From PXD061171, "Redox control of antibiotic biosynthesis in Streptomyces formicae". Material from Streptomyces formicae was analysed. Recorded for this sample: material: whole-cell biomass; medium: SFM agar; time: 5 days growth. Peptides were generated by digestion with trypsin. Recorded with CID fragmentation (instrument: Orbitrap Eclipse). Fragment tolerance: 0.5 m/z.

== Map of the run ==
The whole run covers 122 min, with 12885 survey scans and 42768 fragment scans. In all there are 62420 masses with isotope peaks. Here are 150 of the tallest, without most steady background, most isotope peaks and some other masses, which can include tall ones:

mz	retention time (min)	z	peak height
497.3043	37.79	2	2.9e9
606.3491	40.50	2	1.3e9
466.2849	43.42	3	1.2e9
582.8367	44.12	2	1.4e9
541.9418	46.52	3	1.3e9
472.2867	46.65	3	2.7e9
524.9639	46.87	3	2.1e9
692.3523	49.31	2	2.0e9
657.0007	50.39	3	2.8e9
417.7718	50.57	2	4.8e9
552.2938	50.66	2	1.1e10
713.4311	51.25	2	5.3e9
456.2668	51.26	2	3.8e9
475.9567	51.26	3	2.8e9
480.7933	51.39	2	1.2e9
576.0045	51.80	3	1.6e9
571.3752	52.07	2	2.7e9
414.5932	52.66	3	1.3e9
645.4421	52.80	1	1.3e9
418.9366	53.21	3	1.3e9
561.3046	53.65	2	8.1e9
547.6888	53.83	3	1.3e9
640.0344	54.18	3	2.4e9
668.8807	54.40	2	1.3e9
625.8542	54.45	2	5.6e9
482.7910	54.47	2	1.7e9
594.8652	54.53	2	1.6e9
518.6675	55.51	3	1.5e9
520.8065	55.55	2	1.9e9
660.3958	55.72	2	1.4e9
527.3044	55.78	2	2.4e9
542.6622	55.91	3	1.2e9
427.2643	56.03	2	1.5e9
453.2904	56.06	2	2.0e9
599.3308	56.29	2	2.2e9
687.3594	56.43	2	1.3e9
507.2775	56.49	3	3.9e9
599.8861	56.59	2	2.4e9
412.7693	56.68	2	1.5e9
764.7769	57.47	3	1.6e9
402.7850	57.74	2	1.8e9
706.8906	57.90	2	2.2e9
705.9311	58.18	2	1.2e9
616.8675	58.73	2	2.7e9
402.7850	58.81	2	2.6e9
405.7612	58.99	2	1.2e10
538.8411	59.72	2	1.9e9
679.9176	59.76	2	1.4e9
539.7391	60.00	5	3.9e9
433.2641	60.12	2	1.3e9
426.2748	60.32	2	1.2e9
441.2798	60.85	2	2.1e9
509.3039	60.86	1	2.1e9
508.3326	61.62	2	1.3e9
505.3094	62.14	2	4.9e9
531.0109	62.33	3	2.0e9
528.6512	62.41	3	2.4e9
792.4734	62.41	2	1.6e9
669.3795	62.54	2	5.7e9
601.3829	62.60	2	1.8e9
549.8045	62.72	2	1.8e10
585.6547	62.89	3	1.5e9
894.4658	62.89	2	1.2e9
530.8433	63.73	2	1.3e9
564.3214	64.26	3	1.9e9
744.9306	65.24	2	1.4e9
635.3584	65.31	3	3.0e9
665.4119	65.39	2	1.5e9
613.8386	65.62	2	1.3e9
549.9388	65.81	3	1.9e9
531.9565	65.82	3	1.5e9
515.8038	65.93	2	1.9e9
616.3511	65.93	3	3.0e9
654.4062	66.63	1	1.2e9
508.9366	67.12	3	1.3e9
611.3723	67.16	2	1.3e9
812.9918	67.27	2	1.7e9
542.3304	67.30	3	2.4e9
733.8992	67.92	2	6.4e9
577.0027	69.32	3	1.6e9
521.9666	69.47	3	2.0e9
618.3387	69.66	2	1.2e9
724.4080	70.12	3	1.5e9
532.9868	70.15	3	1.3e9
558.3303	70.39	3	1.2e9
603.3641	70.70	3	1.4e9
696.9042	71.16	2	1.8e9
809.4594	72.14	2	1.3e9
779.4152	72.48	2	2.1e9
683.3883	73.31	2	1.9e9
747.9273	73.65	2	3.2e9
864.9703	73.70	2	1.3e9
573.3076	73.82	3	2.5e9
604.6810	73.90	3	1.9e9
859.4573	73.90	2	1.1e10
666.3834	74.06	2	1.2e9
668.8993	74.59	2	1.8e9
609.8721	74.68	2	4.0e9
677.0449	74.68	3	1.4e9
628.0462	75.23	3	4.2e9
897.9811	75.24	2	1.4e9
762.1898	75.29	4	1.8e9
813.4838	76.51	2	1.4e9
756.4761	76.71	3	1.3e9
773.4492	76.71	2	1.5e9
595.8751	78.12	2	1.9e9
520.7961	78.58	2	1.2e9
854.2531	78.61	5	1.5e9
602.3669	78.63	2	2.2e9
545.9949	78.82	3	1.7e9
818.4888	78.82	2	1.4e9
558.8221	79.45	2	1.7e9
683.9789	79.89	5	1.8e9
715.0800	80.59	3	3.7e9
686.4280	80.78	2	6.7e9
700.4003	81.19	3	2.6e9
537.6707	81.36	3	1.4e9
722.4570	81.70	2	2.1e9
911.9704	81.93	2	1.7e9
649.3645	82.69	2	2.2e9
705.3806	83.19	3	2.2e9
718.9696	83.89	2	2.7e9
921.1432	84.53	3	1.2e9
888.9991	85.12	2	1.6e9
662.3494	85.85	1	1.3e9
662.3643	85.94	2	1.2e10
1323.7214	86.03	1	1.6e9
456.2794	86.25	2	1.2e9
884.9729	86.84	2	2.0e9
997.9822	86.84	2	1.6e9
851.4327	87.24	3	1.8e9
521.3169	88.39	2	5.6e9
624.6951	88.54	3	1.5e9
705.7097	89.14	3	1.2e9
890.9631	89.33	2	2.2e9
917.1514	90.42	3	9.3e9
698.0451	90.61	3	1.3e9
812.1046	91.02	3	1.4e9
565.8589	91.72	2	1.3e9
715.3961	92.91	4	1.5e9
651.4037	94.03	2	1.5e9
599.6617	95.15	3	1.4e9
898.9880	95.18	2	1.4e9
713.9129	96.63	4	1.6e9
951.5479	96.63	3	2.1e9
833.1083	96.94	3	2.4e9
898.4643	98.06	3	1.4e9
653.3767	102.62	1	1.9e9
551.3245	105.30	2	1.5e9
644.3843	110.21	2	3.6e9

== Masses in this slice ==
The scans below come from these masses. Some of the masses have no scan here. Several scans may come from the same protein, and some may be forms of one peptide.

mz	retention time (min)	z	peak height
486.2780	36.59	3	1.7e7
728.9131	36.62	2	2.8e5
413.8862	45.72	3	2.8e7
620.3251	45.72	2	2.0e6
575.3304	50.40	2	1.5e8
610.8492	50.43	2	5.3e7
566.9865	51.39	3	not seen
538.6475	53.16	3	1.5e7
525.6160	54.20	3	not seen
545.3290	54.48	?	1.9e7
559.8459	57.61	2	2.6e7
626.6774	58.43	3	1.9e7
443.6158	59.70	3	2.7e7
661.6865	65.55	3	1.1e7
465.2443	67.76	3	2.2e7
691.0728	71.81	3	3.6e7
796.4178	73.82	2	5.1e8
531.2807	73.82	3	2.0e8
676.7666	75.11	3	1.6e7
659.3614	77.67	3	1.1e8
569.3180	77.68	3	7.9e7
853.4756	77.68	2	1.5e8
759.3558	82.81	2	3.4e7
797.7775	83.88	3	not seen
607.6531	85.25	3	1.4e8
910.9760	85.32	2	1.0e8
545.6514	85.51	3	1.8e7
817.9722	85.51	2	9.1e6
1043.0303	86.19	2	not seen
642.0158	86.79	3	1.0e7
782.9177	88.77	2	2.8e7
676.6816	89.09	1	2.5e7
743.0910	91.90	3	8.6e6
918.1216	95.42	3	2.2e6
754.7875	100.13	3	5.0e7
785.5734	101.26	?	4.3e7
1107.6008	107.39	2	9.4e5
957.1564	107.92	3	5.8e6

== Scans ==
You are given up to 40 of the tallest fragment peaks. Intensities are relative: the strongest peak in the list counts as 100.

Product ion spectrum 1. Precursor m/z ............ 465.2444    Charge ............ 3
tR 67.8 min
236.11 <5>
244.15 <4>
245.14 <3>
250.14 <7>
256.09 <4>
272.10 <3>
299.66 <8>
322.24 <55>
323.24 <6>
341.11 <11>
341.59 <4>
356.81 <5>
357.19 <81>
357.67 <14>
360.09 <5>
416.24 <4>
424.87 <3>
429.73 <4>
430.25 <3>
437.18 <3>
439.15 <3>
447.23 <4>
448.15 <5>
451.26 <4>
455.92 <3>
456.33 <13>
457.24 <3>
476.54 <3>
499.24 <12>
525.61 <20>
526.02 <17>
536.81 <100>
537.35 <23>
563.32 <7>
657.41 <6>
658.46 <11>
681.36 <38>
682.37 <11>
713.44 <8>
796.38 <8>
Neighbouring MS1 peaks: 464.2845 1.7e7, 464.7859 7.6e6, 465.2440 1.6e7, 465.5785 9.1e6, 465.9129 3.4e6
Identified fragments:
- y_2, 322.24
- y_3, 437.18
- y_5, 681.36
- y_5²⁺, 341.11
- y_6, 796.38
- y_7²⁺, 448.15
- b_2, 499.24
- b_2²⁺, 250.14
- b_3²⁺, 299.66
- b_4, 713.44
- b_4²⁺, 357.19
- b_7²⁺, 536.81
- y_5+i, 682.37
Assignment: (tmtpro)-GHVDPFDFR [99%]

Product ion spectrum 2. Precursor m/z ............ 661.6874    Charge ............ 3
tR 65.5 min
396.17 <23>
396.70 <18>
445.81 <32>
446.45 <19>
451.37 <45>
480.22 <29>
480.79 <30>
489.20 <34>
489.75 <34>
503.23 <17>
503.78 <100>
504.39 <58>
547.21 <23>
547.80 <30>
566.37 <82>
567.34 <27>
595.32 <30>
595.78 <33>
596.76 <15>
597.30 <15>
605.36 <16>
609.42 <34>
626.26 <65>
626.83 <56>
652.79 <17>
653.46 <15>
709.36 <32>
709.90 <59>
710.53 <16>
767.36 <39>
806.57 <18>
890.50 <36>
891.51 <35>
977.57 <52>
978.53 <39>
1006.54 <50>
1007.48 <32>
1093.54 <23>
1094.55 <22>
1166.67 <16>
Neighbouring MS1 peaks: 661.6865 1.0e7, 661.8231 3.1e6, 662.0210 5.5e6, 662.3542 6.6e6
Identified fragments:
- y_1, 451.37
- y_2, 566.37
- y_6, 1006.54
- y_6²⁺, 503.78
- y_7, 1093.54
- y_7²⁺, 547.21
- y_8²⁺, 597.30
- b_2, 605.36
- b_3²⁺, 396.17
- b_4, 890.50
- b_4²⁺, 445.81
- b_5, 977.57
- b_5²⁺, 489.75
- b_7²⁺, 595.78
- b_9²⁺, 709.36
- b_10²⁺, 767.36
- b_5-H2O²⁺, 480.22
- y_2+i, 567.34
- b_5+i, 978.53
- y_6+i, 1007.48
Assignment: (tmtpro)-HYWVSPDEVDK(tmtpro) [99%]

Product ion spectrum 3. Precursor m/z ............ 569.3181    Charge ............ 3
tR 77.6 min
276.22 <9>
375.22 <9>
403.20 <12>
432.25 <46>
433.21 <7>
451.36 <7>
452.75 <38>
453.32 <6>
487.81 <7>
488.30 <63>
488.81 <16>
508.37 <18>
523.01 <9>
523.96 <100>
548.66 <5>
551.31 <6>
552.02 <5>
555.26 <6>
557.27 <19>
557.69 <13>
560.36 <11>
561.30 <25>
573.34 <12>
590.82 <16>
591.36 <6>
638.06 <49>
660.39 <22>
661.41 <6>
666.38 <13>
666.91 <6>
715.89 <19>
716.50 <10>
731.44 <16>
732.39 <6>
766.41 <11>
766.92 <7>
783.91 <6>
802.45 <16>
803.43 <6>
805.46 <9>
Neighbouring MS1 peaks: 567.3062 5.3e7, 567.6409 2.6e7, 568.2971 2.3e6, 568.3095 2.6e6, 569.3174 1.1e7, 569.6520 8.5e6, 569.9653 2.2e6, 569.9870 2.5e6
Identified fragments:
- y_2, 276.22
- y_3, 375.22
- y_4, 432.25
- y_5, 561.30
- y_6, 660.39
- y_7, 731.44
- y_8, 802.45
- y_9²⁺, 451.36
- b_5, 805.46
- b_6²⁺, 452.75
- b_7²⁺, 488.30
- b_8²⁺, 523.96
- b_9²⁺, 573.34
- b_10²⁺, 638.06
- b_11²⁺, 666.38
- b_12²⁺, 715.89
- b_13²⁺, 766.41
- a_3, 591.36
- y_4+i, 433.21
- y_6+i, 661.41
- y_7+i, 732.39
- y_8+i, 803.43
Assignment: (tmtpro)-NVTDAVAAVEGVTR [99%]

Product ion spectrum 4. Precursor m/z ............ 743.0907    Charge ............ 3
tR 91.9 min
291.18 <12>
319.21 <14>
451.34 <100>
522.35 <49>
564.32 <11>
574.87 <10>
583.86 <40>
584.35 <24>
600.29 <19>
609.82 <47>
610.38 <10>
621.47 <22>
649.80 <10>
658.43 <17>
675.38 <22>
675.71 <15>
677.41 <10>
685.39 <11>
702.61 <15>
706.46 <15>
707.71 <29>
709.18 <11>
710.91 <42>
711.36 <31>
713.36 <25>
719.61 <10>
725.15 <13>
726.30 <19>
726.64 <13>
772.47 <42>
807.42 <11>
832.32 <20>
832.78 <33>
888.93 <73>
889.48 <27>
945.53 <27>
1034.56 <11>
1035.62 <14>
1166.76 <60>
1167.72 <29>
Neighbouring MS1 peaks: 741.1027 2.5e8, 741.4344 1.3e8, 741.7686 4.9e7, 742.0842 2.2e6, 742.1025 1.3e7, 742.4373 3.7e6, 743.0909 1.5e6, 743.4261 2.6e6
Identified fragments:
- y_1, 451.34
- y_2, 564.32
- y_3, 621.47
- y_5, 807.42
- b_10²⁺, 609.82
- b_11²⁺, 675.38
- b_12²⁺, 710.91
- b_15²⁺, 832.78
- b_16²⁺, 888.93
Assignment: (tmtpro)-SSVTVNLAAAMAADGLK(tmtpro) [90%]

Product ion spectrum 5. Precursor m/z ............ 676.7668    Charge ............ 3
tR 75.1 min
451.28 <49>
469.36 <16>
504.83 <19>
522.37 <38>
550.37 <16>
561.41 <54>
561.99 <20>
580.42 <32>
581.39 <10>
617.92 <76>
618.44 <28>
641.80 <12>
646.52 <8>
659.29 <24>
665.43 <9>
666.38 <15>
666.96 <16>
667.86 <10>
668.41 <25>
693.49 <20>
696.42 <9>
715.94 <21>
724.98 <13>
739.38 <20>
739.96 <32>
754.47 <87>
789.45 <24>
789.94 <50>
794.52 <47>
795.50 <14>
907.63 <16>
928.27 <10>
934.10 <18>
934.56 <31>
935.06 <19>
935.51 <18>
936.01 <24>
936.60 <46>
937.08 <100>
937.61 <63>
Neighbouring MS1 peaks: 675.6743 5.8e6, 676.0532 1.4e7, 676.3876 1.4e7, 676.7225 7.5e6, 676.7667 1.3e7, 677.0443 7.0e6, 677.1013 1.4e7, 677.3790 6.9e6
Identified fragments:
- y_1, 451.28
- y_2, 580.42
- y_3, 693.49
- y_4, 794.52
- y_5, 907.63
- y_9²⁺, 646.52
- b_3, 937.61
- b_3²⁺, 469.36
- b_4²⁺, 504.83
- b_5²⁺, 561.41
- b_6²⁺, 617.92
- b_7²⁺, 668.41
- b_8²⁺, 724.98
- b_9²⁺, 789.94
- y_2+i, 581.39
- y_4+i, 795.50
Assignment: (tmtpro)-K(tmtpro)AEALITLEK(tmtpro) [99%]

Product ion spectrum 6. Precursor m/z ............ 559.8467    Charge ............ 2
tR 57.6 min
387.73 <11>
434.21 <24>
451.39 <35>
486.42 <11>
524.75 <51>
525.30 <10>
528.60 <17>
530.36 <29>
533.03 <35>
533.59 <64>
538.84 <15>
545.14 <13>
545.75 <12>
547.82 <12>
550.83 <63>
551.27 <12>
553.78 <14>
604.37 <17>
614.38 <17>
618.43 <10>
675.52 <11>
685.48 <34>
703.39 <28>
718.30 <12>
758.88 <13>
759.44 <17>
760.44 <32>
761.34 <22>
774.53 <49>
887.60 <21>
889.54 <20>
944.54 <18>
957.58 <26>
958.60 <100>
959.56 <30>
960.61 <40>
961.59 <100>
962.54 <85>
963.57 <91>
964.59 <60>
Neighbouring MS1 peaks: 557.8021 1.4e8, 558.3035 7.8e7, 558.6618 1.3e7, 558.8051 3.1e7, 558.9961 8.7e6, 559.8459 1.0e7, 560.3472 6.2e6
Identified fragments:
- y_7, 685.48
- b_1, 434.21
- b_3, 604.37
- b_4, 703.39
- b_5, 774.53
- b_6, 887.60
- b_7, 944.54
- p-H2O²⁺, 550.83
Assignment: (tmtpro)-EVAVAIGR [98%]

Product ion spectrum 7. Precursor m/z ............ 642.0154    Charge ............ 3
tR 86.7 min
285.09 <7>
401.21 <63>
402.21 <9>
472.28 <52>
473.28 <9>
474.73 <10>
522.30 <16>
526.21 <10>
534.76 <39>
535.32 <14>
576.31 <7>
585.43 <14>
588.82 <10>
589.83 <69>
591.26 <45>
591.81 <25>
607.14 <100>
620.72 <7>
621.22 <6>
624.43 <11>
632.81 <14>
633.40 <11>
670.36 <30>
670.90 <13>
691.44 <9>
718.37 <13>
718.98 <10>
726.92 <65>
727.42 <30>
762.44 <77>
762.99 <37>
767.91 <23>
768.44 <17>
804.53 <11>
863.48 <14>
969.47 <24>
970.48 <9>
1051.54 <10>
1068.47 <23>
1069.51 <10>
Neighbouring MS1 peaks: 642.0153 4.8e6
Identified fragments:
- y_3, 401.21
- y_4, 472.28
- y_5, 585.43
- y_7, 863.48
- b_4, 691.44
- b_5, 804.53
- b_7²⁺, 474.73
- b_9²⁺, 588.82
- b_10²⁺, 670.36
- b_11²⁺, 726.92
- b_12²⁺, 762.44
- b_8-H2O²⁺, 522.30
- y_3+i, 402.21
- y_4+i, 473.28
Assignment: (tmtpro)-SGELIGSLDYLAPER [90%]

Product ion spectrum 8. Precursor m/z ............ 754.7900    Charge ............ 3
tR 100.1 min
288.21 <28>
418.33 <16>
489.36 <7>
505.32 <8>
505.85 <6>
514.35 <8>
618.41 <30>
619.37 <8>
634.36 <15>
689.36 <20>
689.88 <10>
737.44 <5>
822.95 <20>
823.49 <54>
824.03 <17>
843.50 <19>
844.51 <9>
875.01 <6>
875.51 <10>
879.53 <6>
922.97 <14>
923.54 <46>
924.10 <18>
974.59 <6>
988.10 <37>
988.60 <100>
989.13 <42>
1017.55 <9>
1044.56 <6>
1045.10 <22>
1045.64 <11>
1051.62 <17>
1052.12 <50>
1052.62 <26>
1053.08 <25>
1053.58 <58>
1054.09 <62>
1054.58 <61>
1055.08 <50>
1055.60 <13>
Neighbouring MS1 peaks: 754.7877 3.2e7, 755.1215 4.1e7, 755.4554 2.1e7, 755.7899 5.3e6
Identified fragments:
- y_2, 288.21
- y_4, 514.35
- y_8²⁺, 505.32
- y_15²⁺, 823.49
- y_17²⁺, 922.97
- b_1, 418.33
- b_2, 489.36
- b_3, 618.41
- b_6, 843.50
- b_8, 1053.58
- b_14²⁺, 875.51
- b_16²⁺, 988.10
- b_17²⁺, 1045.10
- y_7-NH3, 879.53
- b_3+i, 619.37
- b_6+i, 844.51
Assignment: (tmtpro)-IAEPGAPLAELLLRPELR [99%]

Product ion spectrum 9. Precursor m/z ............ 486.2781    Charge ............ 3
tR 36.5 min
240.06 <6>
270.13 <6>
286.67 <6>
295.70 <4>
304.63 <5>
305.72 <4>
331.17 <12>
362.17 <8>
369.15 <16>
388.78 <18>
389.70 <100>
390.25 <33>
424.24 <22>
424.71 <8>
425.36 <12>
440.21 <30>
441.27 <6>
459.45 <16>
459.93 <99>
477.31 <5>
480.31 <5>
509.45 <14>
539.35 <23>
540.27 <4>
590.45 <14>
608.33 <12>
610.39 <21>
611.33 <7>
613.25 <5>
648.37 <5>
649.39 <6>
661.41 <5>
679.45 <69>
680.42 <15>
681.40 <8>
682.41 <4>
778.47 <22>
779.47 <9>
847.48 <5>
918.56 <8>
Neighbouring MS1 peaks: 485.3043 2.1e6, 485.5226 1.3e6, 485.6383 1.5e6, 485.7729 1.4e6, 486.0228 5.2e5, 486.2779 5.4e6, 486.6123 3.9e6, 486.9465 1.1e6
Identified fragments:
- y_3, 369.15
- y_4, 440.21
- y_5, 539.35
- y_5²⁺, 270.13
- y_6, 610.39
- y_8, 778.47
- y_8²⁺, 389.70
- b_3, 608.33
- b_4, 679.45
- b_5²⁺, 388.78
- b_6, 847.48
- b_6²⁺, 424.24
- b_7, 918.56
- b_7²⁺, 459.93
- b_8²⁺, 509.45
- b_3-H2O, 590.45
- b_4-H2O, 661.41
- p-H2O³⁺, 480.31
- y_4+i, 441.27
- y_5+i, 540.27
- y_6+i, 611.33
- b_4+i, 680.42
- y_8+i, 779.47
Assignment: (tmtpro)-TTTAPAAVAHGR [99%]

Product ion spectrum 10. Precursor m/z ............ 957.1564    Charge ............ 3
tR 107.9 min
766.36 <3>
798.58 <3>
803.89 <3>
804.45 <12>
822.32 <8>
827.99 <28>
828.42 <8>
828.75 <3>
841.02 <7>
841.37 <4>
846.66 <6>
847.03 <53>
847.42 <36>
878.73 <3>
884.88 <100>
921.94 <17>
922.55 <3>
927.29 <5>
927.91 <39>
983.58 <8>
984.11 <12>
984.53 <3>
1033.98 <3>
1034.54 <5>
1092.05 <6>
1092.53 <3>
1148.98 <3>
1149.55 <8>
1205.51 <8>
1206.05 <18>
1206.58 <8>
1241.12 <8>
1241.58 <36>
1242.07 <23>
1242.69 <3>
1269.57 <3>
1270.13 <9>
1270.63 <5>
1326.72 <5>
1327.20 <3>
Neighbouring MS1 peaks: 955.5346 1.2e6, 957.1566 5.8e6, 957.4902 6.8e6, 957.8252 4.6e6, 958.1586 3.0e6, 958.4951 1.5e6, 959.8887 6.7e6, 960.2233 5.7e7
Identified fragments:
- y_17²⁺, 841.37
- b_16²⁺, 983.58
- b_17²⁺, 1033.98
- b_19²⁺, 1148.98
- b_20²⁺, 1206.05
- b_21²⁺, 1241.58
- b_22²⁺, 1270.13
Assignment: (tmtpro)-DAVWGELLAAGVDHLNTDDLAGLEA [85%]

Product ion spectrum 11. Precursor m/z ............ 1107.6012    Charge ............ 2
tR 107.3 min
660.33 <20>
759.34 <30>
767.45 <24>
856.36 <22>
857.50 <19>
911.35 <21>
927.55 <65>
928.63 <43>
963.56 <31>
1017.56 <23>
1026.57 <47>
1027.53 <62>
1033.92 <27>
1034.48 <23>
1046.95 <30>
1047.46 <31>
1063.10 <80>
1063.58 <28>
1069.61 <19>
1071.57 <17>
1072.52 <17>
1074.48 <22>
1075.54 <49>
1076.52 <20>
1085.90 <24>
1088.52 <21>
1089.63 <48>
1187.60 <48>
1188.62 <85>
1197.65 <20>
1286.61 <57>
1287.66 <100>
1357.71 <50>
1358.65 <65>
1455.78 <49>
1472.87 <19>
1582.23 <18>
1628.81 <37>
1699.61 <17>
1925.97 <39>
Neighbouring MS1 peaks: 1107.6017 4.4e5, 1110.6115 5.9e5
Identified fragments: none made
Assignment: unknown

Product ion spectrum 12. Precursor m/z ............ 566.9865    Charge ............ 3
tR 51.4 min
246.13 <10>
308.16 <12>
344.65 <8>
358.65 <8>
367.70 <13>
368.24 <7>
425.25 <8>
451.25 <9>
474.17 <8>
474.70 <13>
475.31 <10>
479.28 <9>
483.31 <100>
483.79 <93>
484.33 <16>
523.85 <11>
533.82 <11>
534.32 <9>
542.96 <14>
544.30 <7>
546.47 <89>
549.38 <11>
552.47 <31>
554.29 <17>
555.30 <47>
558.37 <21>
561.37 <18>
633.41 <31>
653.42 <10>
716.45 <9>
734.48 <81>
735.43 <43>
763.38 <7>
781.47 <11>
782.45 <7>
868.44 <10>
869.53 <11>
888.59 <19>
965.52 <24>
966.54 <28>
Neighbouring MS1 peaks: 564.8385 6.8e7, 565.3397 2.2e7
Identified fragments:
- y_3, 425.25
- y_4, 554.29
- y_5, 653.42
- y_7, 781.47
- y_8, 868.44
- y_9, 965.52
- y_9²⁺, 483.31
- y_10²⁺, 533.82
- b_2, 475.31
- b_4, 633.41
- b_5, 734.48
- b_5²⁺, 367.70
- b_9²⁺, 523.85
- b_3-H2O, 544.30
- b_5-H2O, 716.45
- b_8-H2O²⁺, 479.28
- b_5+i, 735.43
Assignment: (tmtpro)-VASATPSGAVELHR [99%]

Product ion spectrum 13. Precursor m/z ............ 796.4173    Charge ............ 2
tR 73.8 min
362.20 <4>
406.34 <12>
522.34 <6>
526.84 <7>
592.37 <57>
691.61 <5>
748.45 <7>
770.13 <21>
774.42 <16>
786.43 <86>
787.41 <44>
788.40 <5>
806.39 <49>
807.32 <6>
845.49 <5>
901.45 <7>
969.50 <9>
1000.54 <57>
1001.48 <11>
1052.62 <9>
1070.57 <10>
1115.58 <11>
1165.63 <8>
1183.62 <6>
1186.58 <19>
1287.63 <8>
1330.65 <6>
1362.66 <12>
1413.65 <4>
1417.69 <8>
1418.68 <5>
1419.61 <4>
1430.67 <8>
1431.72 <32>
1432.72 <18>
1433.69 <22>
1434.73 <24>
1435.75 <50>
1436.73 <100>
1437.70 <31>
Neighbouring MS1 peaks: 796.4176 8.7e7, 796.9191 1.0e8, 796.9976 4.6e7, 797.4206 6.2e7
Identified fragments:
- y_4, 522.34
- y_6, 786.43
- y_7, 901.45
- y_8, 1000.54
- y_9, 1115.58
- y_10, 1186.58
- b_1, 406.34
- b_3, 592.37
- b_4, 691.61
- b_5, 806.39
- b_6, 969.50
- b_7, 1070.57
- b_8, 1183.62
- b_9, 1330.65
- b_10, 1417.69
- b_7-H2O, 1052.62
- b_8-H2O, 1165.63
- b_5+i, 807.32
- y_8+i, 1001.48
- b_10+i, 1418.68
Assignment: (tmtpro)-TADVDYTIFSR [99%]

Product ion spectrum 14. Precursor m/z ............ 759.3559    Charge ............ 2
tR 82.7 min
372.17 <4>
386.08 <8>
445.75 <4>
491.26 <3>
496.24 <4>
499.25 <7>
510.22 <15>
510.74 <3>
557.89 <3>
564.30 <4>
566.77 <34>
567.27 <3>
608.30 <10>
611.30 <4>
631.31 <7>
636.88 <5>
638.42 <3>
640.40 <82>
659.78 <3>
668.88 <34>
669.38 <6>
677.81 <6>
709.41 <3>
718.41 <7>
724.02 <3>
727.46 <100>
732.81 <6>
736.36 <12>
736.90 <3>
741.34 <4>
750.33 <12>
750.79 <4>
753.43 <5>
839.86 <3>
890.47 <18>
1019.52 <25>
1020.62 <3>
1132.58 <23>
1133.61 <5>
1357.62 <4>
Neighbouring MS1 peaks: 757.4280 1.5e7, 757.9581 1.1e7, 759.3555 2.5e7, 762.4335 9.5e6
Identified fragments:
- y_3, 386.08
- y_4, 499.25
- b_1, 491.26
- b_2, 638.42
- b_3, 753.43
- b_4, 890.47
- b_4²⁺, 445.75
- b_5, 1019.52
- b_5²⁺, 510.22
- b_6, 1132.58
- b_6²⁺, 566.77
- b_7²⁺, 640.40
- b_8²⁺, 668.88
- b_3-NH3, 736.36
- p-H2O²⁺, 750.33
- b_5+i, 1020.62
- b_6+i, 1133.61
Assignment: (tmtpro)-WFDHELM(ox)GY [99%]

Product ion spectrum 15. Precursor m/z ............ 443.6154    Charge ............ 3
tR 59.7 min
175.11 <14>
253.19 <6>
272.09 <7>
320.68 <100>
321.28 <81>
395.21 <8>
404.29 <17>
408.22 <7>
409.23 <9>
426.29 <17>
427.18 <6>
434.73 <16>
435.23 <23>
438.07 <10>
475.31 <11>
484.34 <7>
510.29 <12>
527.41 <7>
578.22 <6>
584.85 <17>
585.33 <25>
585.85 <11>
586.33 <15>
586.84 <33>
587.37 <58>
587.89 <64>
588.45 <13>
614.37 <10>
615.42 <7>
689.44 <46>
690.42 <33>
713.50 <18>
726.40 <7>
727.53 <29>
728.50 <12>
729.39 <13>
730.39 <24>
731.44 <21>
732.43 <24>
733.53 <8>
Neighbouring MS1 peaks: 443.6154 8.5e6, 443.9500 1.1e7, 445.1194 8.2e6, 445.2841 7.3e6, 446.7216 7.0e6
Identified fragments:
- y_1, 175.11
- y_2, 272.09
- y_4, 527.41
- y_5²⁺, 320.68
- b_1, 404.29
- b_2, 475.31
- b_4, 689.44
- b_8²⁺, 578.22
Assignment: (tmtpro)-VAVDIVRPR [99%]

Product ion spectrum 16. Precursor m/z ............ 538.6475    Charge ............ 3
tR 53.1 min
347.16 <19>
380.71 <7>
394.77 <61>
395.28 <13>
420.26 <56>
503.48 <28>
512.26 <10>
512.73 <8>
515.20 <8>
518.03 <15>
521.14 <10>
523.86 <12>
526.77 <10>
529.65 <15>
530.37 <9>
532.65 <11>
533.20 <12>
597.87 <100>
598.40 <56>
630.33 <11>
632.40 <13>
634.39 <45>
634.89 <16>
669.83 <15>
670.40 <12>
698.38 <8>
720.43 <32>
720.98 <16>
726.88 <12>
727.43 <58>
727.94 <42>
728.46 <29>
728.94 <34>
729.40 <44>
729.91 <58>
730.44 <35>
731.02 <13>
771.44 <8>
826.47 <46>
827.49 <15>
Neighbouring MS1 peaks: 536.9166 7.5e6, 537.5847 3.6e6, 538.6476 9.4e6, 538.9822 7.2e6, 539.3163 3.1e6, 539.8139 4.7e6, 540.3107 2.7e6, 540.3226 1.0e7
Identified fragments:
- y_3, 347.16
- y_6, 630.33
- y_7, 729.40
- y_8, 826.47
- y_11²⁺, 597.87
- b_1, 420.26
- b_3, 632.40
- b_4²⁺, 394.77
- b_9²⁺, 634.39
- b_10²⁺, 669.83
- b_11²⁺, 720.43
- b_2-H2O, 515.20
- b_4-NH3, 771.44
- y_8+i, 827.49
Assignment: (tmtpro)-DLVRPVGPEATR [99%]

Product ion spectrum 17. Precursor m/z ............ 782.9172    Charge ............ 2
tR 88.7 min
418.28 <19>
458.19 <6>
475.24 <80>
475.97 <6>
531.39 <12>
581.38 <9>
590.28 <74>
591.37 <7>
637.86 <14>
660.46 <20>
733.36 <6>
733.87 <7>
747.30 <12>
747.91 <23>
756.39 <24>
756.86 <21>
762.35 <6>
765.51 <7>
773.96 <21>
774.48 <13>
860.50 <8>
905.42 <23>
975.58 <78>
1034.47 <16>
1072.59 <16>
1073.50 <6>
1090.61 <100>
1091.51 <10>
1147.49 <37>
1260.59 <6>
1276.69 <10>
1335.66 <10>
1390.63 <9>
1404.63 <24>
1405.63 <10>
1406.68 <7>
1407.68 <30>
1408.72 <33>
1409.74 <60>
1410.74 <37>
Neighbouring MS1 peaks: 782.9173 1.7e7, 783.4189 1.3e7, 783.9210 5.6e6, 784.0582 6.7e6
Identified fragments:
- y_3, 475.24
- y_4, 590.28
- y_7, 905.42
- y_8, 1034.47
- y_9, 1147.49
- b_1, 418.28
- b_2, 531.39
- b_3, 660.46
- b_5, 860.50
- b_6, 975.58
- b_7, 1090.61
- b_8, 1276.69
- b_9, 1390.63
- y_3-NH3, 458.19
- b_7-H2O, 1072.59
- p-H2O²⁺, 773.96
- y_4+i, 591.37
- b_7-H2O+i, 1073.50
- b_7+i, 1091.51
Assignment: (tmtpro)-LLESIDDWNR [99%]

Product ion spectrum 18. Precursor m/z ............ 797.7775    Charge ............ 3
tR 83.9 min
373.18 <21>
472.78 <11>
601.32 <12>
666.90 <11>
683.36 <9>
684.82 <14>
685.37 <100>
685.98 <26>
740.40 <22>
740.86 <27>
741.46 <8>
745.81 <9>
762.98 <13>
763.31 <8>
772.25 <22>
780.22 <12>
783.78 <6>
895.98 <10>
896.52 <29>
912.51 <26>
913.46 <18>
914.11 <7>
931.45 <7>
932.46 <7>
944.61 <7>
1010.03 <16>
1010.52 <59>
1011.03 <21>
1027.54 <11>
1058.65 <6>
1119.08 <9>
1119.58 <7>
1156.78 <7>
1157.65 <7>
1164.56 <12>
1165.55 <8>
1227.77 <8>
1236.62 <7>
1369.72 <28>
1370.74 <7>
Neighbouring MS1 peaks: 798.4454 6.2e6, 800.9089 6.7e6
Identified fragments:
- y_3, 373.18
- y_5, 601.32
- y_8, 912.51
- y_9, 1027.54
- y_10, 1164.56
- b_6, 944.61
- b_6²⁺, 472.78
- b_8, 1156.78
- b_9, 1227.77
- b_10²⁺, 683.36
- b_11²⁺, 740.86
- b_14²⁺, 895.98
- b_16²⁺, 1010.52
- b_17²⁺, 1058.65
- b_4-H2O, 685.37
- y_8+i, 913.46
- y_10+i, 1165.55
Assignment: (tmtpro)-LVEGQLLVAHDPVDLDPTR [90%]

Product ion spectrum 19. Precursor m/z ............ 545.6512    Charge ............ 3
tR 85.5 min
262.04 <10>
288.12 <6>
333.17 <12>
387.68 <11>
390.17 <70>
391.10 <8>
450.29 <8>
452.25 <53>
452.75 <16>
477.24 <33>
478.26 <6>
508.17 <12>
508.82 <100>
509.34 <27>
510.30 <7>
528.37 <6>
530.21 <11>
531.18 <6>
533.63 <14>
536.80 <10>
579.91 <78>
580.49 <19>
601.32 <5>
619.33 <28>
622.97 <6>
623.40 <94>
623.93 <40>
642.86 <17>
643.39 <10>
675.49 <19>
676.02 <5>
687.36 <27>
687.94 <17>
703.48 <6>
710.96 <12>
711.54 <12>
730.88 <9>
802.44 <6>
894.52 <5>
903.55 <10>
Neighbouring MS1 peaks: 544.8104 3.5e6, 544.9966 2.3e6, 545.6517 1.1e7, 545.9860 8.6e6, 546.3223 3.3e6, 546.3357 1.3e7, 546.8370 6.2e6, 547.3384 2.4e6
Identified fragments:
- y_2, 262.04
- y_3, 333.17
- y_4, 390.17
- y_7, 619.33
- b_4, 703.48
- b_6, 903.55
- b_6²⁺, 452.25
- b_7²⁺, 508.82
- b_10²⁺, 623.40
- b_12²⁺, 687.36
- b_13²⁺, 730.88
- y_6-H2O, 530.21
- y_7-H2O, 601.32
- b_11-H2O²⁺, 642.86
- a_4, 675.49
- y_5 or b_2, 477.24
- y_12²⁺ or b_9²⁺, 579.91
- y_4+i, 391.10
Assignment: (tmtpro)-TAILAELAASGASR [99%]

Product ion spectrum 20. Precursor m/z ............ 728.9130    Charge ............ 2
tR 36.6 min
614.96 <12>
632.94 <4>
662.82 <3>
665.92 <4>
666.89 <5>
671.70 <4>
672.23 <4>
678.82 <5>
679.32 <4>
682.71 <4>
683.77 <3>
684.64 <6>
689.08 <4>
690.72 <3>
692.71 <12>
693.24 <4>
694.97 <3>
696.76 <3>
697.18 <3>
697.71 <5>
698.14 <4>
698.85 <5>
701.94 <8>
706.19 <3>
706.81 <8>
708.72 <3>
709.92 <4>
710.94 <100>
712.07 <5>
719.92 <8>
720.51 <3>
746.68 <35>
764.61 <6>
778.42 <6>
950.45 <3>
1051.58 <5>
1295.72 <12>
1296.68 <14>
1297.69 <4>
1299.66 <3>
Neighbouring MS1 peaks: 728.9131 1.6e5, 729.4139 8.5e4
Identified fragments:
- y_8, 778.42
- y_10, 950.45
- y_11, 1051.58
- b_4, 679.32
Assignment: (tmtpro)-TTTAPAAVAHGR [90%]

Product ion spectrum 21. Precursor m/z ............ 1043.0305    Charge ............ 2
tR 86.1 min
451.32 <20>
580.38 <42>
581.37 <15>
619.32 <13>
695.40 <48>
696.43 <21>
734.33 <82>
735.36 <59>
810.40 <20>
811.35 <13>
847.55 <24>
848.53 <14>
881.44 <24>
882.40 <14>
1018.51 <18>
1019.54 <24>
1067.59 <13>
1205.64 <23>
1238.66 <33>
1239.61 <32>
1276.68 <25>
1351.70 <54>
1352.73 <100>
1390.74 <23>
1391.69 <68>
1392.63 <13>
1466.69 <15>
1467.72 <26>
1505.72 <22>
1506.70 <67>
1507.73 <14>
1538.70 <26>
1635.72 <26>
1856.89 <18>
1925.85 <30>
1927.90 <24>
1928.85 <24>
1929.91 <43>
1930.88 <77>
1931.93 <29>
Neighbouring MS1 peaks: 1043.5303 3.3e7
Identified fragments:
- y_1, 451.32
- y_2, 580.38
- y_3, 695.40
- y_4, 810.40
- y_5, 881.44
- y_6, 1067.59
- y_8, 1238.66
- y_9, 1351.70
- y_10, 1466.69
- b_3, 619.32
- b_4, 734.33
- b_5, 847.55
- b_7, 1018.51
- b_10, 1390.74
- b_11, 1505.72
- y_2+i, 581.37
- y_3+i, 696.43
- y_4+i, 811.35
- b_5+i, 848.53
- y_5+i, 882.40
- y_8+i, 1239.61
Assignment: (tmtpro)-GWADLGNWADDEK(tmtpro) [99%]

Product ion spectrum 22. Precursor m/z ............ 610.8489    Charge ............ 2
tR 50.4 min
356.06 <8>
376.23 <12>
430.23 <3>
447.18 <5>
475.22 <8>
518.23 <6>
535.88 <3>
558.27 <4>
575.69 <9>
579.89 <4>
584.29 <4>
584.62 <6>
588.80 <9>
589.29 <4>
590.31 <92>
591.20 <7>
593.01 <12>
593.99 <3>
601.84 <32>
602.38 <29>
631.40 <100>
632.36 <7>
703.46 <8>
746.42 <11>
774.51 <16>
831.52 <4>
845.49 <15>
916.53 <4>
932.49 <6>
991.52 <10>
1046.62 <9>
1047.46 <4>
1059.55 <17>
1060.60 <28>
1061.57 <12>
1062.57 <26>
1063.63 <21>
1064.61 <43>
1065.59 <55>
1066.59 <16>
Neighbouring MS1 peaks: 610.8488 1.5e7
Identified fragments:
- y_4, 447.18
- y_5, 518.23
- y_6, 631.40
- y_7, 746.42
- y_8, 845.49
- b_1, 376.23
- b_2, 475.22
- b_3, 590.31
- b_4, 703.46
- b_5, 774.51
- b_6, 831.52
- b_7, 932.49
- b_8, 1046.62
- y_4-NH3, 430.23
- p-H2O²⁺, 601.84
- b_3+i, 591.20
- y_6+i, 632.36
- b_8+i, 1047.46
Assignment: (tmtpro)-AVDLAGTNR [99%]

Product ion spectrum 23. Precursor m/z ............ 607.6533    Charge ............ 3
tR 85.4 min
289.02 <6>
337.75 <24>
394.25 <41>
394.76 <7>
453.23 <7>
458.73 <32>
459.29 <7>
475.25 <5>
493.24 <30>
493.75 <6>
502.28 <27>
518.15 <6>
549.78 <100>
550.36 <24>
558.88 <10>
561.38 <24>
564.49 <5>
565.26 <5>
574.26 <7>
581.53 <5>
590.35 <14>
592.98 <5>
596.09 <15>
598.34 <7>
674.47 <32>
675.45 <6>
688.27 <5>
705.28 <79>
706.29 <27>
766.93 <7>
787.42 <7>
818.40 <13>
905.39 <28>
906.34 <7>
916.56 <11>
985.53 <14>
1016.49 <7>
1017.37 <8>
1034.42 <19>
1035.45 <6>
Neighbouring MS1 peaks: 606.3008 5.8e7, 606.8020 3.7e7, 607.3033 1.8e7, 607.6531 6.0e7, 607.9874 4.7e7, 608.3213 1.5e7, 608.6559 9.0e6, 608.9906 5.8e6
Relative to scan 17, this peptide measures about 256.12 Da heavier. Recurring here: scan 17's y_3, y_4, y_7 and y_8. Shifted by that mass: that scan's b_1 to 674.47 (b_3 here), b_2 to 787.42 (b_4 here), b_3 to 916.56 (b_5 here).
Identified fragments:
- y_3, 475.25
- y_4, 590.35
- y_5, 705.28
- y_6, 818.40
- y_7, 905.39
- y_7²⁺, 453.23
- y_8, 1034.42
- y_9²⁺, 574.26
- b_2, 561.38
- b_3, 674.47
- b_3²⁺, 337.75
- b_4, 787.42
- b_4²⁺, 394.25
- b_5, 916.56
- b_5²⁺, 458.73
- b_6²⁺, 502.28
- b_7²⁺, 558.88
- b_10²⁺, 766.93
- y_5-NH3, 688.27
- y_8-H2O, 1016.49
- b_6-H2O, 985.53
- b_6-H2O²⁺, 493.24
- b_7-H2O²⁺, 549.78
- b_3+i, 675.45
- y_5+i, 706.29
- y_7+i, 906.34
- y_8+i, 1035.45
Assignment: (tmtpro)-QQLLESIDDWNR [99%]

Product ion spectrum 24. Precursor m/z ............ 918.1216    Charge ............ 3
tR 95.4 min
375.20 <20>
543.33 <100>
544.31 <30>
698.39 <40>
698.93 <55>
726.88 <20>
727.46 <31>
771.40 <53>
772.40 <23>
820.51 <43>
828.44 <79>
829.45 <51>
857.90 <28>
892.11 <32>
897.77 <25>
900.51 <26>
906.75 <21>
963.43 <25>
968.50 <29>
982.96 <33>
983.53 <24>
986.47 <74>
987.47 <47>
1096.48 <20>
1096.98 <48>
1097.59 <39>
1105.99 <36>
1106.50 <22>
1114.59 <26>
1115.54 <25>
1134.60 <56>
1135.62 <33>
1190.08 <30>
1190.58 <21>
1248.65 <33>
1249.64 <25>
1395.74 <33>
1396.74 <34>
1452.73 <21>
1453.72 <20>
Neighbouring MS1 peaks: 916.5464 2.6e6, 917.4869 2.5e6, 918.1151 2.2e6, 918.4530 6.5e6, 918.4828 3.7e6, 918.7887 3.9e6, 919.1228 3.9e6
Identified fragments:
- y_3, 375.20
- y_5, 543.33
- y_7, 771.40
- y_8, 828.44
- y_10, 986.47
- y_11, 1114.59
- b_7, 1134.60
- b_8, 1248.65
- b_9, 1395.74
- b_10, 1452.73
- b_10²⁺, 726.88
- b_14²⁺, 963.43
- b_17²⁺, 1105.99
- b_19²⁺, 1190.08
- y_10-H2O, 968.50
- y_16-NH3²⁺ or y_16-H2O²⁺, 857.90
- b_17-H2O²⁺ or y_11-H2O, 1096.48
- y_5+i, 544.31
- y_7+i, 772.40
- y_8+i, 829.45
- y_10+i, 987.47
- b_7+i, 1135.62
- b_8+i, 1249.64
- b_9+i, 1396.74
- b_10+i, 1453.72
Assignment: (tmtpro)-ISDNWTLNFGWQGTGPMPAAER [90%]

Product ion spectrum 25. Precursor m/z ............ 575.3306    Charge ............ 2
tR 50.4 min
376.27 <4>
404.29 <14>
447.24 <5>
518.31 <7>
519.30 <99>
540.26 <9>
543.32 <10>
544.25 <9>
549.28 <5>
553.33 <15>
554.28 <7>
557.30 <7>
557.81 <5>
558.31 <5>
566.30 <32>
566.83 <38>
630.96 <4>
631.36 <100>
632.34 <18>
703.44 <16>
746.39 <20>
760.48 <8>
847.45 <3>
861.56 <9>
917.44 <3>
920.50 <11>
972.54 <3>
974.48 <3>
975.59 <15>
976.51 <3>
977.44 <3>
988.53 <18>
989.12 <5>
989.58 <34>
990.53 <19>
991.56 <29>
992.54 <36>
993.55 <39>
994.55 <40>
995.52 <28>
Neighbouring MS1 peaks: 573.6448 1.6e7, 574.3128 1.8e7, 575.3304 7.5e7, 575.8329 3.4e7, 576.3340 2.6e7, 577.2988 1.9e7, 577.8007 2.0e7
Against scan 22, the neutral mass is about 71.04 Da lighter. The two peak together, so the shorter may have broken off the longer in the ion source. The peaks in common include scan 22's y_4, y_5, y_6 and y_7. Shifted by that mass: that scan's b_2 to 404.29 (b_1 here), b_3 to 519.30 (b_2 here), b_5 to 703.44 (b_4 here), b_6 to 760.48 (b_5 here), b_7 to 861.56 (b_6 here).
Identified fragments:
- y_4, 447.24
- y_5, 518.31
- y_6, 631.36
- y_7, 746.39
- b_1, 404.29
- b_2, 519.30
- b_4, 703.44
- b_5, 760.48
- b_6, 861.56
- b_7, 975.59
- a_1, 376.27
- p-H2O²⁺, 566.30
- b_7+i, 976.51
Assignment: (tmtpro)-VDLAGTNR [99%]

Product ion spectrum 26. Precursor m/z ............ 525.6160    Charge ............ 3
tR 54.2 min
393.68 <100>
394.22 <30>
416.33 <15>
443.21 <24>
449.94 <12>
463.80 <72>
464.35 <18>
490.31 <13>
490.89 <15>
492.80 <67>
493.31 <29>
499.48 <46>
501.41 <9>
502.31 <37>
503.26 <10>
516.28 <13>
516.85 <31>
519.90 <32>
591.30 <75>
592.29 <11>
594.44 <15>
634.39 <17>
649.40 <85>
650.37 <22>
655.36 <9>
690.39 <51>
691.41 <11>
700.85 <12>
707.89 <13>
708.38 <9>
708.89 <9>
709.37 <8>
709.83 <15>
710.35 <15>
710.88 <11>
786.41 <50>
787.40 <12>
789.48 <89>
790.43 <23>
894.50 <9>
Identified fragments:
- y_4, 502.31
- y_5, 649.40
- y_6, 786.41
- y_6²⁺, 393.68
- y_7²⁺, 443.21
- y_8²⁺, 492.80
- b_3, 591.30
- b_4, 690.39
- b_5, 789.48
- b_6²⁺, 463.80
- b_8²⁺, 594.44
- b_10²⁺, 700.85
- p-H2O³⁺, 519.90
- y_4+i, 503.26
- b_3+i, 592.29
- y_5+i, 650.37
- b_4+i, 691.41
- y_6+i, 787.40
- b_5+i, 790.43
Assignment: (tmtpro)-NGDVVHFNVNR [99%]

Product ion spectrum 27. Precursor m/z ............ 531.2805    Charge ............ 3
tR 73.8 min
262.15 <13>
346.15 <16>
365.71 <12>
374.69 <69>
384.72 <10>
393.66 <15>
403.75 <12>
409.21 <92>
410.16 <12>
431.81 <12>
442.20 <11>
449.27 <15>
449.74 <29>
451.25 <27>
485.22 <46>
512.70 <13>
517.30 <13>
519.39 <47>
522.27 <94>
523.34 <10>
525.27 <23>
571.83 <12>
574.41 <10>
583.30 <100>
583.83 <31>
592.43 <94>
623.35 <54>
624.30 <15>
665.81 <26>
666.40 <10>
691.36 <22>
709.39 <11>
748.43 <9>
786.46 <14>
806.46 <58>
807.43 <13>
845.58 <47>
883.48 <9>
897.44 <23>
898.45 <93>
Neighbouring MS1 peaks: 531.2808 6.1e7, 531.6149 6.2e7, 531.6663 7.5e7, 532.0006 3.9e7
Same neutral mass as scan 13, in a different charge state and at about the same time. The peaks in common include scan 13's b_4, b_5, y_4 and y_6.
Identified fragments:
- y_2, 262.15
- y_3, 409.21
- y_4, 522.27
- y_5, 623.35
- y_6, 786.46
- y_6²⁺, 393.66
- y_7²⁺, 451.25
- b_4, 691.36
- b_5, 806.46
- b_5²⁺, 403.75
- b_6²⁺, 485.22
- b_9²⁺, 665.81
- b_10²⁺, 709.39
- y_6-H2O²⁺, 384.72
- y_7-H2O, 883.48
- y_7-H2O²⁺, 442.20
- b_3-H2O, 574.41
- b_8-H2O²⁺, 583.30
- a_2, 449.27
- b_8²⁺ or b_3, 592.43
- p-H2O³⁺, 525.27
- y_3+i, 410.16
- y_4+i, 523.34
- y_5+i, 624.30
- b_5+i, 807.43
Assignment: (tmtpro)-TADVDYTIFSR [99%]

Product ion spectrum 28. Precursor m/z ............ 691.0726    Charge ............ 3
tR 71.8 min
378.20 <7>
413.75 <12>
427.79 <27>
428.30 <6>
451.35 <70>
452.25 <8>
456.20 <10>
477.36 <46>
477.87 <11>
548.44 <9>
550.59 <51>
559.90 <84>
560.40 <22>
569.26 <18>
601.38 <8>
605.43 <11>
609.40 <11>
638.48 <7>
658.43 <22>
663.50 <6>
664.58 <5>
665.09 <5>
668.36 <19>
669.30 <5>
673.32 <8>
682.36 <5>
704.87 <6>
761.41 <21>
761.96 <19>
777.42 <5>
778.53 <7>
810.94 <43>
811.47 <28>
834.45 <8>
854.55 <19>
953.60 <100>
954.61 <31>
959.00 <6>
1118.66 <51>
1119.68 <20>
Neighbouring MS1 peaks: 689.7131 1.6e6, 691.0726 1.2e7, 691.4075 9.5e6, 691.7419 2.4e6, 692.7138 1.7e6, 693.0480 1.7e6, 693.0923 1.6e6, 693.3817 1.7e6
Identified fragments:
- y_1, 451.35
- y_2, 550.59
- y_3, 663.50
- y_4, 778.53
- y_7, 1118.66
- y_7²⁺, 559.90
- y_8²⁺, 609.40
- b_4, 601.38
- b_5, 658.43
- b_6²⁺, 378.20
- b_7, 854.55
- b_7²⁺, 427.79
- b_8, 953.60
- b_8²⁺, 477.36
- b_12²⁺, 704.87
- b_14²⁺, 810.94
- b_11-H2O²⁺, 638.48
- b_13²⁺ or y_4-NH3, 761.41
- y_1+i, 452.25
- b_8+i, 954.61
- y_7+i, 1119.68
Assignment: (tmtpro)-AGPAGPVVPDQDLVK(tmtpro) [99%]

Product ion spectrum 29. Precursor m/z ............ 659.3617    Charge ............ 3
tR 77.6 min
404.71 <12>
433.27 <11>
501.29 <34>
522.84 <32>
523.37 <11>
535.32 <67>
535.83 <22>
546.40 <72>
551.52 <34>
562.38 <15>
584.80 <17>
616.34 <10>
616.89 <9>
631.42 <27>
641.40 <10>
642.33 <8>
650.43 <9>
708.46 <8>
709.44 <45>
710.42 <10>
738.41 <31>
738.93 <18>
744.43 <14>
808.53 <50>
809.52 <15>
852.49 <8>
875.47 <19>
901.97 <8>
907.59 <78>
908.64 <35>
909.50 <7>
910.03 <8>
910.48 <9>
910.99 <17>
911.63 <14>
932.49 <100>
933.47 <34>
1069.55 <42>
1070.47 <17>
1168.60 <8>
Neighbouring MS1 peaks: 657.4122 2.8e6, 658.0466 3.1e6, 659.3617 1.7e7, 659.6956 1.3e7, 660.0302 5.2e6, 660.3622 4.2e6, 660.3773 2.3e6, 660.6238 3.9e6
Identified fragments:
- y_4, 501.29
- y_5, 616.34
- y_6, 744.43
- y_7, 875.47
- y_8, 932.49
- y_9, 1069.55
- y_9²⁺, 535.32
- y_10, 1168.60
- y_10²⁺, 584.80
- b_3, 562.38
- b_4, 709.44
- b_5, 808.53
- b_6, 907.59
- b_7²⁺, 522.84
- b_8²⁺, 551.52
- b_9²⁺, 616.89
- b_11²⁺, 738.41
- b_14²⁺, 901.97
- b_4+i, 710.42
- b_5+i, 809.52
- b_6+i, 908.64
- y_8+i, 933.47
- y_9+i, 1070.47
Assignment: (tmtpro)-ASVFVVHGMQDLNVR [99%]

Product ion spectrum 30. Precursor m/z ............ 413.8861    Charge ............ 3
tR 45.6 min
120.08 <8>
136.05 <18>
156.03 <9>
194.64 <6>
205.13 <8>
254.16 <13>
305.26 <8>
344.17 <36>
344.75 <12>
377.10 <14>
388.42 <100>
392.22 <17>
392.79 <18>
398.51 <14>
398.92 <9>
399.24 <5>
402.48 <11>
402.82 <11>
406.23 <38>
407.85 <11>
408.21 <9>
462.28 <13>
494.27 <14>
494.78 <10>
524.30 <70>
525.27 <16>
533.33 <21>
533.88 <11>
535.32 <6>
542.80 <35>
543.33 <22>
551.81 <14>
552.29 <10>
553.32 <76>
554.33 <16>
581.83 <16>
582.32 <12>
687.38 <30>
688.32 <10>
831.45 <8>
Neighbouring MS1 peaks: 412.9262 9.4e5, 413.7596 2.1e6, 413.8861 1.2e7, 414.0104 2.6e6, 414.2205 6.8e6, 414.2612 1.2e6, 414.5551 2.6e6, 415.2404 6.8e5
Identified fragments:
- y_1, 156.03
- y_3²⁺, 205.13
- y_4, 524.30
- y_5, 687.38
- y_5²⁺, 344.17
- b_1, 406.23
- b_2, 553.32
- b_4, 831.45
- b_5²⁺, 494.27
- b_6²⁺, 542.80
- y_3-NH3, 392.22
- b_2-H2O, 535.32
- b_6-H2O²⁺, 533.88
- p-H2O³⁺, 408.21
- immonium F, 120.08
- immonium Y, 136.05
- b_2+i, 554.33
Assignment: (tmtpro)-TFYDRPH [99%]

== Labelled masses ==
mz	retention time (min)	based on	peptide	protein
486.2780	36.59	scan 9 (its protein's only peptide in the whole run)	(tmtpro)-TTTAPAAVAHGR	Thiamin ABC transporter, transmembrane component (A0A291Q2G0) (rests on one peptide)
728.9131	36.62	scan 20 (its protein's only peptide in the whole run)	(tmtpro)-TTTAPAAVAHGR	Thiamin ABC transporter, transmembrane component (A0A291Q2G0) (rests on one peptide)
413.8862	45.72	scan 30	(tmtpro)-TFYDRPH	YbjN domain-containing protein (A0A291QCS2)
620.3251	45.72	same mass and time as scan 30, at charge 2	(tmtpro)-TFYDRPH	YbjN domain-containing protein (A0A291QCS2)
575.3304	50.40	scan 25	(tmtpro)-VDLAGTNR	Xaa-Pro dipeptidyl-peptidase C-terminal domain-containing protein (A0A291QKT7)
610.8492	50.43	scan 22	(tmtpro)-AVDLAGTNR	Xaa-Pro dipeptidyl-peptidase C-terminal domain-containing protein (A0A291QKT7)
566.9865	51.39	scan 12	(tmtpro)-VASATPSGAVELHR	Regulatory protein (A0A291Q180)
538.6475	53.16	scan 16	(tmtpro)-DLVRPVGPEATR	Regulatory protein (A0A291Q180)
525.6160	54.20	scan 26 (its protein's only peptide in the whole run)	(tmtpro)-NGDVVHFNVNR	mqnE (rests on one peptide)
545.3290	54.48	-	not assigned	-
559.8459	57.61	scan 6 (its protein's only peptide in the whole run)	(tmtpro)-EVAVAIGR	Putative two-component system response regulator (A0A291QIU3) (rests on one peptide)
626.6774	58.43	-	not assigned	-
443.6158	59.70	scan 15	(tmtpro)-VAVDIVRPR	Xaa-Pro dipeptidyl-peptidase C-terminal domain-containing protein (A0A291QKT7)
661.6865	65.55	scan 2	(tmtpro)-HYWVSPDEVDK(tmtpro)	Small RNA 2'-O-methyltransferase (A0A291QI62)
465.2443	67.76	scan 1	(tmtpro)-GHVDPFDFR	Xaa-Pro dipeptidyl-peptidase C-terminal domain-containing protein (A0A291QKT7)
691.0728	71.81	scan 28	(tmtpro)-AGPAGPVVPDQDLVK(tmtpro)	YbjN domain-containing protein (A0A291QCS2)
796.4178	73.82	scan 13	(tmtpro)-TADVDYTIFSR	Xaa-Pro dipeptidyl-peptidase C-terminal domain-containing protein (A0A291QKT7)
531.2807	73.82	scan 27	(tmtpro)-TADVDYTIFSR	Xaa-Pro dipeptidyl-peptidase C-terminal domain-containing protein (A0A291QKT7)
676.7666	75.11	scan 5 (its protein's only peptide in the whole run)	(tmtpro)-K(tmtpro)AEALITLEK(tmtpro)	Oligopeptide ABC transporter, periplasmic oligopeptide-binding protein OppA (A0A291Q207) (rests on one peptide)
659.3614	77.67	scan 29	(tmtpro)-ASVFVVHGMQDLNVR	Xaa-Pro dipeptidyl-peptidase C-terminal domain-containing protein (A0A291QKT7)
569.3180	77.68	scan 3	(tmtpro)-NVTDAVAAVEGVTR	Iron-sulfur cluster carrier protein (A0A291QFI3)
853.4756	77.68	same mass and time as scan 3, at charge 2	(tmtpro)-NVTDAVAAVEGVTR	Iron-sulfur cluster carrier protein (A0A291QFI3)
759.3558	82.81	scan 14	(tmtpro)-WFDHELM(ox)GY	Xaa-Pro dipeptidyl-peptidase C-terminal domain-containing protein (A0A291QKT7)
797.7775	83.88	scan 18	(tmtpro)-LVEGQLLVAHDPVDLDPTR	Altered inheritance of mitochondria protein 6 (A0A291Q2Q2)
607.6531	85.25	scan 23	(tmtpro)-QQLLESIDDWNR	YbjN domain-containing protein (A0A291QCS2)
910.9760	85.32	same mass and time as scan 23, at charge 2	(tmtpro)-QQLLESIDDWNR	YbjN domain-containing protein (A0A291QCS2)
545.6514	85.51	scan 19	(tmtpro)-TAILAELAASGASR	Small RNA 2'-O-methyltransferase (A0A291QI62)
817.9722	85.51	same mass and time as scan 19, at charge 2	(tmtpro)-TAILAELAASGASR	Small RNA 2'-O-methyltransferase (A0A291QI62)
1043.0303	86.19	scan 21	(tmtpro)-GWADLGNWADDEK(tmtpro)	Xaa-Pro dipeptidyl-peptidase C-terminal domain-containing protein (A0A291QKT7)
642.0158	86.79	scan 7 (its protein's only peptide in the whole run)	(tmtpro)-SGELIGSLDYLAPER	non-specific serine/threonine protein kinase (A0A291Q2E0) (rests on one peptide)
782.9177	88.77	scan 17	(tmtpro)-LLESIDDWNR	YbjN domain-containing protein (A0A291QCS2)
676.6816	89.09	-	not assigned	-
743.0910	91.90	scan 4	(tmtpro)-SSVTVNLAAAMAADGLK(tmtpro)	Iron-sulfur cluster carrier protein (A0A291QFI3)
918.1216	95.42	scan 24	(tmtpro)-ISDNWTLNFGWQGTGPMPAAER	Altered inheritance of mitochondria protein 6 (A0A291Q2Q2)
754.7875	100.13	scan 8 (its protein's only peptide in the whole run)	(tmtpro)-IAEPGAPLAELLLRPELR	Putative ribose/arabinose operon repressor, lacI-family transcriptional regulator (A0A291QI79) (rests on one peptide)
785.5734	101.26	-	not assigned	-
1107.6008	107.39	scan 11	not assigned	-
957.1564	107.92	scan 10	(tmtpro)-DAVWGELLAAGVDHLNTDDLAGLEA	Altered inheritance of mitochondria protein 6 (A0A291Q2Q2)

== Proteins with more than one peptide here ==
- Scans 1, 13, 14, 15, 21, 22, 25, 27 and 29: 8 peptides of Xaa-Pro dipeptidyl-peptidase C-terminal domain-containing protein (KY5_7108, A0A291QKT7). These scans cover residues 84-92, 151-159, 309-323, 349-357, 368-376 and 539-562 of its 667 residues.
- Scans 2 and 19: 2 peptides of Small RNA 2'-O-methyltransferase (KY5_6115, A0A291QI62). These scans cover residues 227-237 and 313-326 of its 521 residues.
- Scans 3 and 4: 2 peptides of Iron-sulfur cluster carrier protein (KY5_5259c, A0A291QFI3). These scans cover residues 60-73 and 126-142 of its 377 residues.
- Scans 10, 18 and 24: 3 peptides of Altered inheritance of mitochondria protein 6 (KY5_0770c, A0A291Q2Q2). These scans cover residues 73-91, 205-226 and 257-281 of its 288 residues.
- Scans 12 and 16: 2 peptides of Regulatory protein (KY5_0473c, A0A291Q180). These scans cover residues 642-655 and 673-684 of its 1042 residues.
- Scans 17, 23, 28 and 30: 4 peptides of YbjN domain-containing protein (KY5_4245, A0A291QCS2). These scans cover residues 21-35, 79-85 and 91-102 of its 182 residues.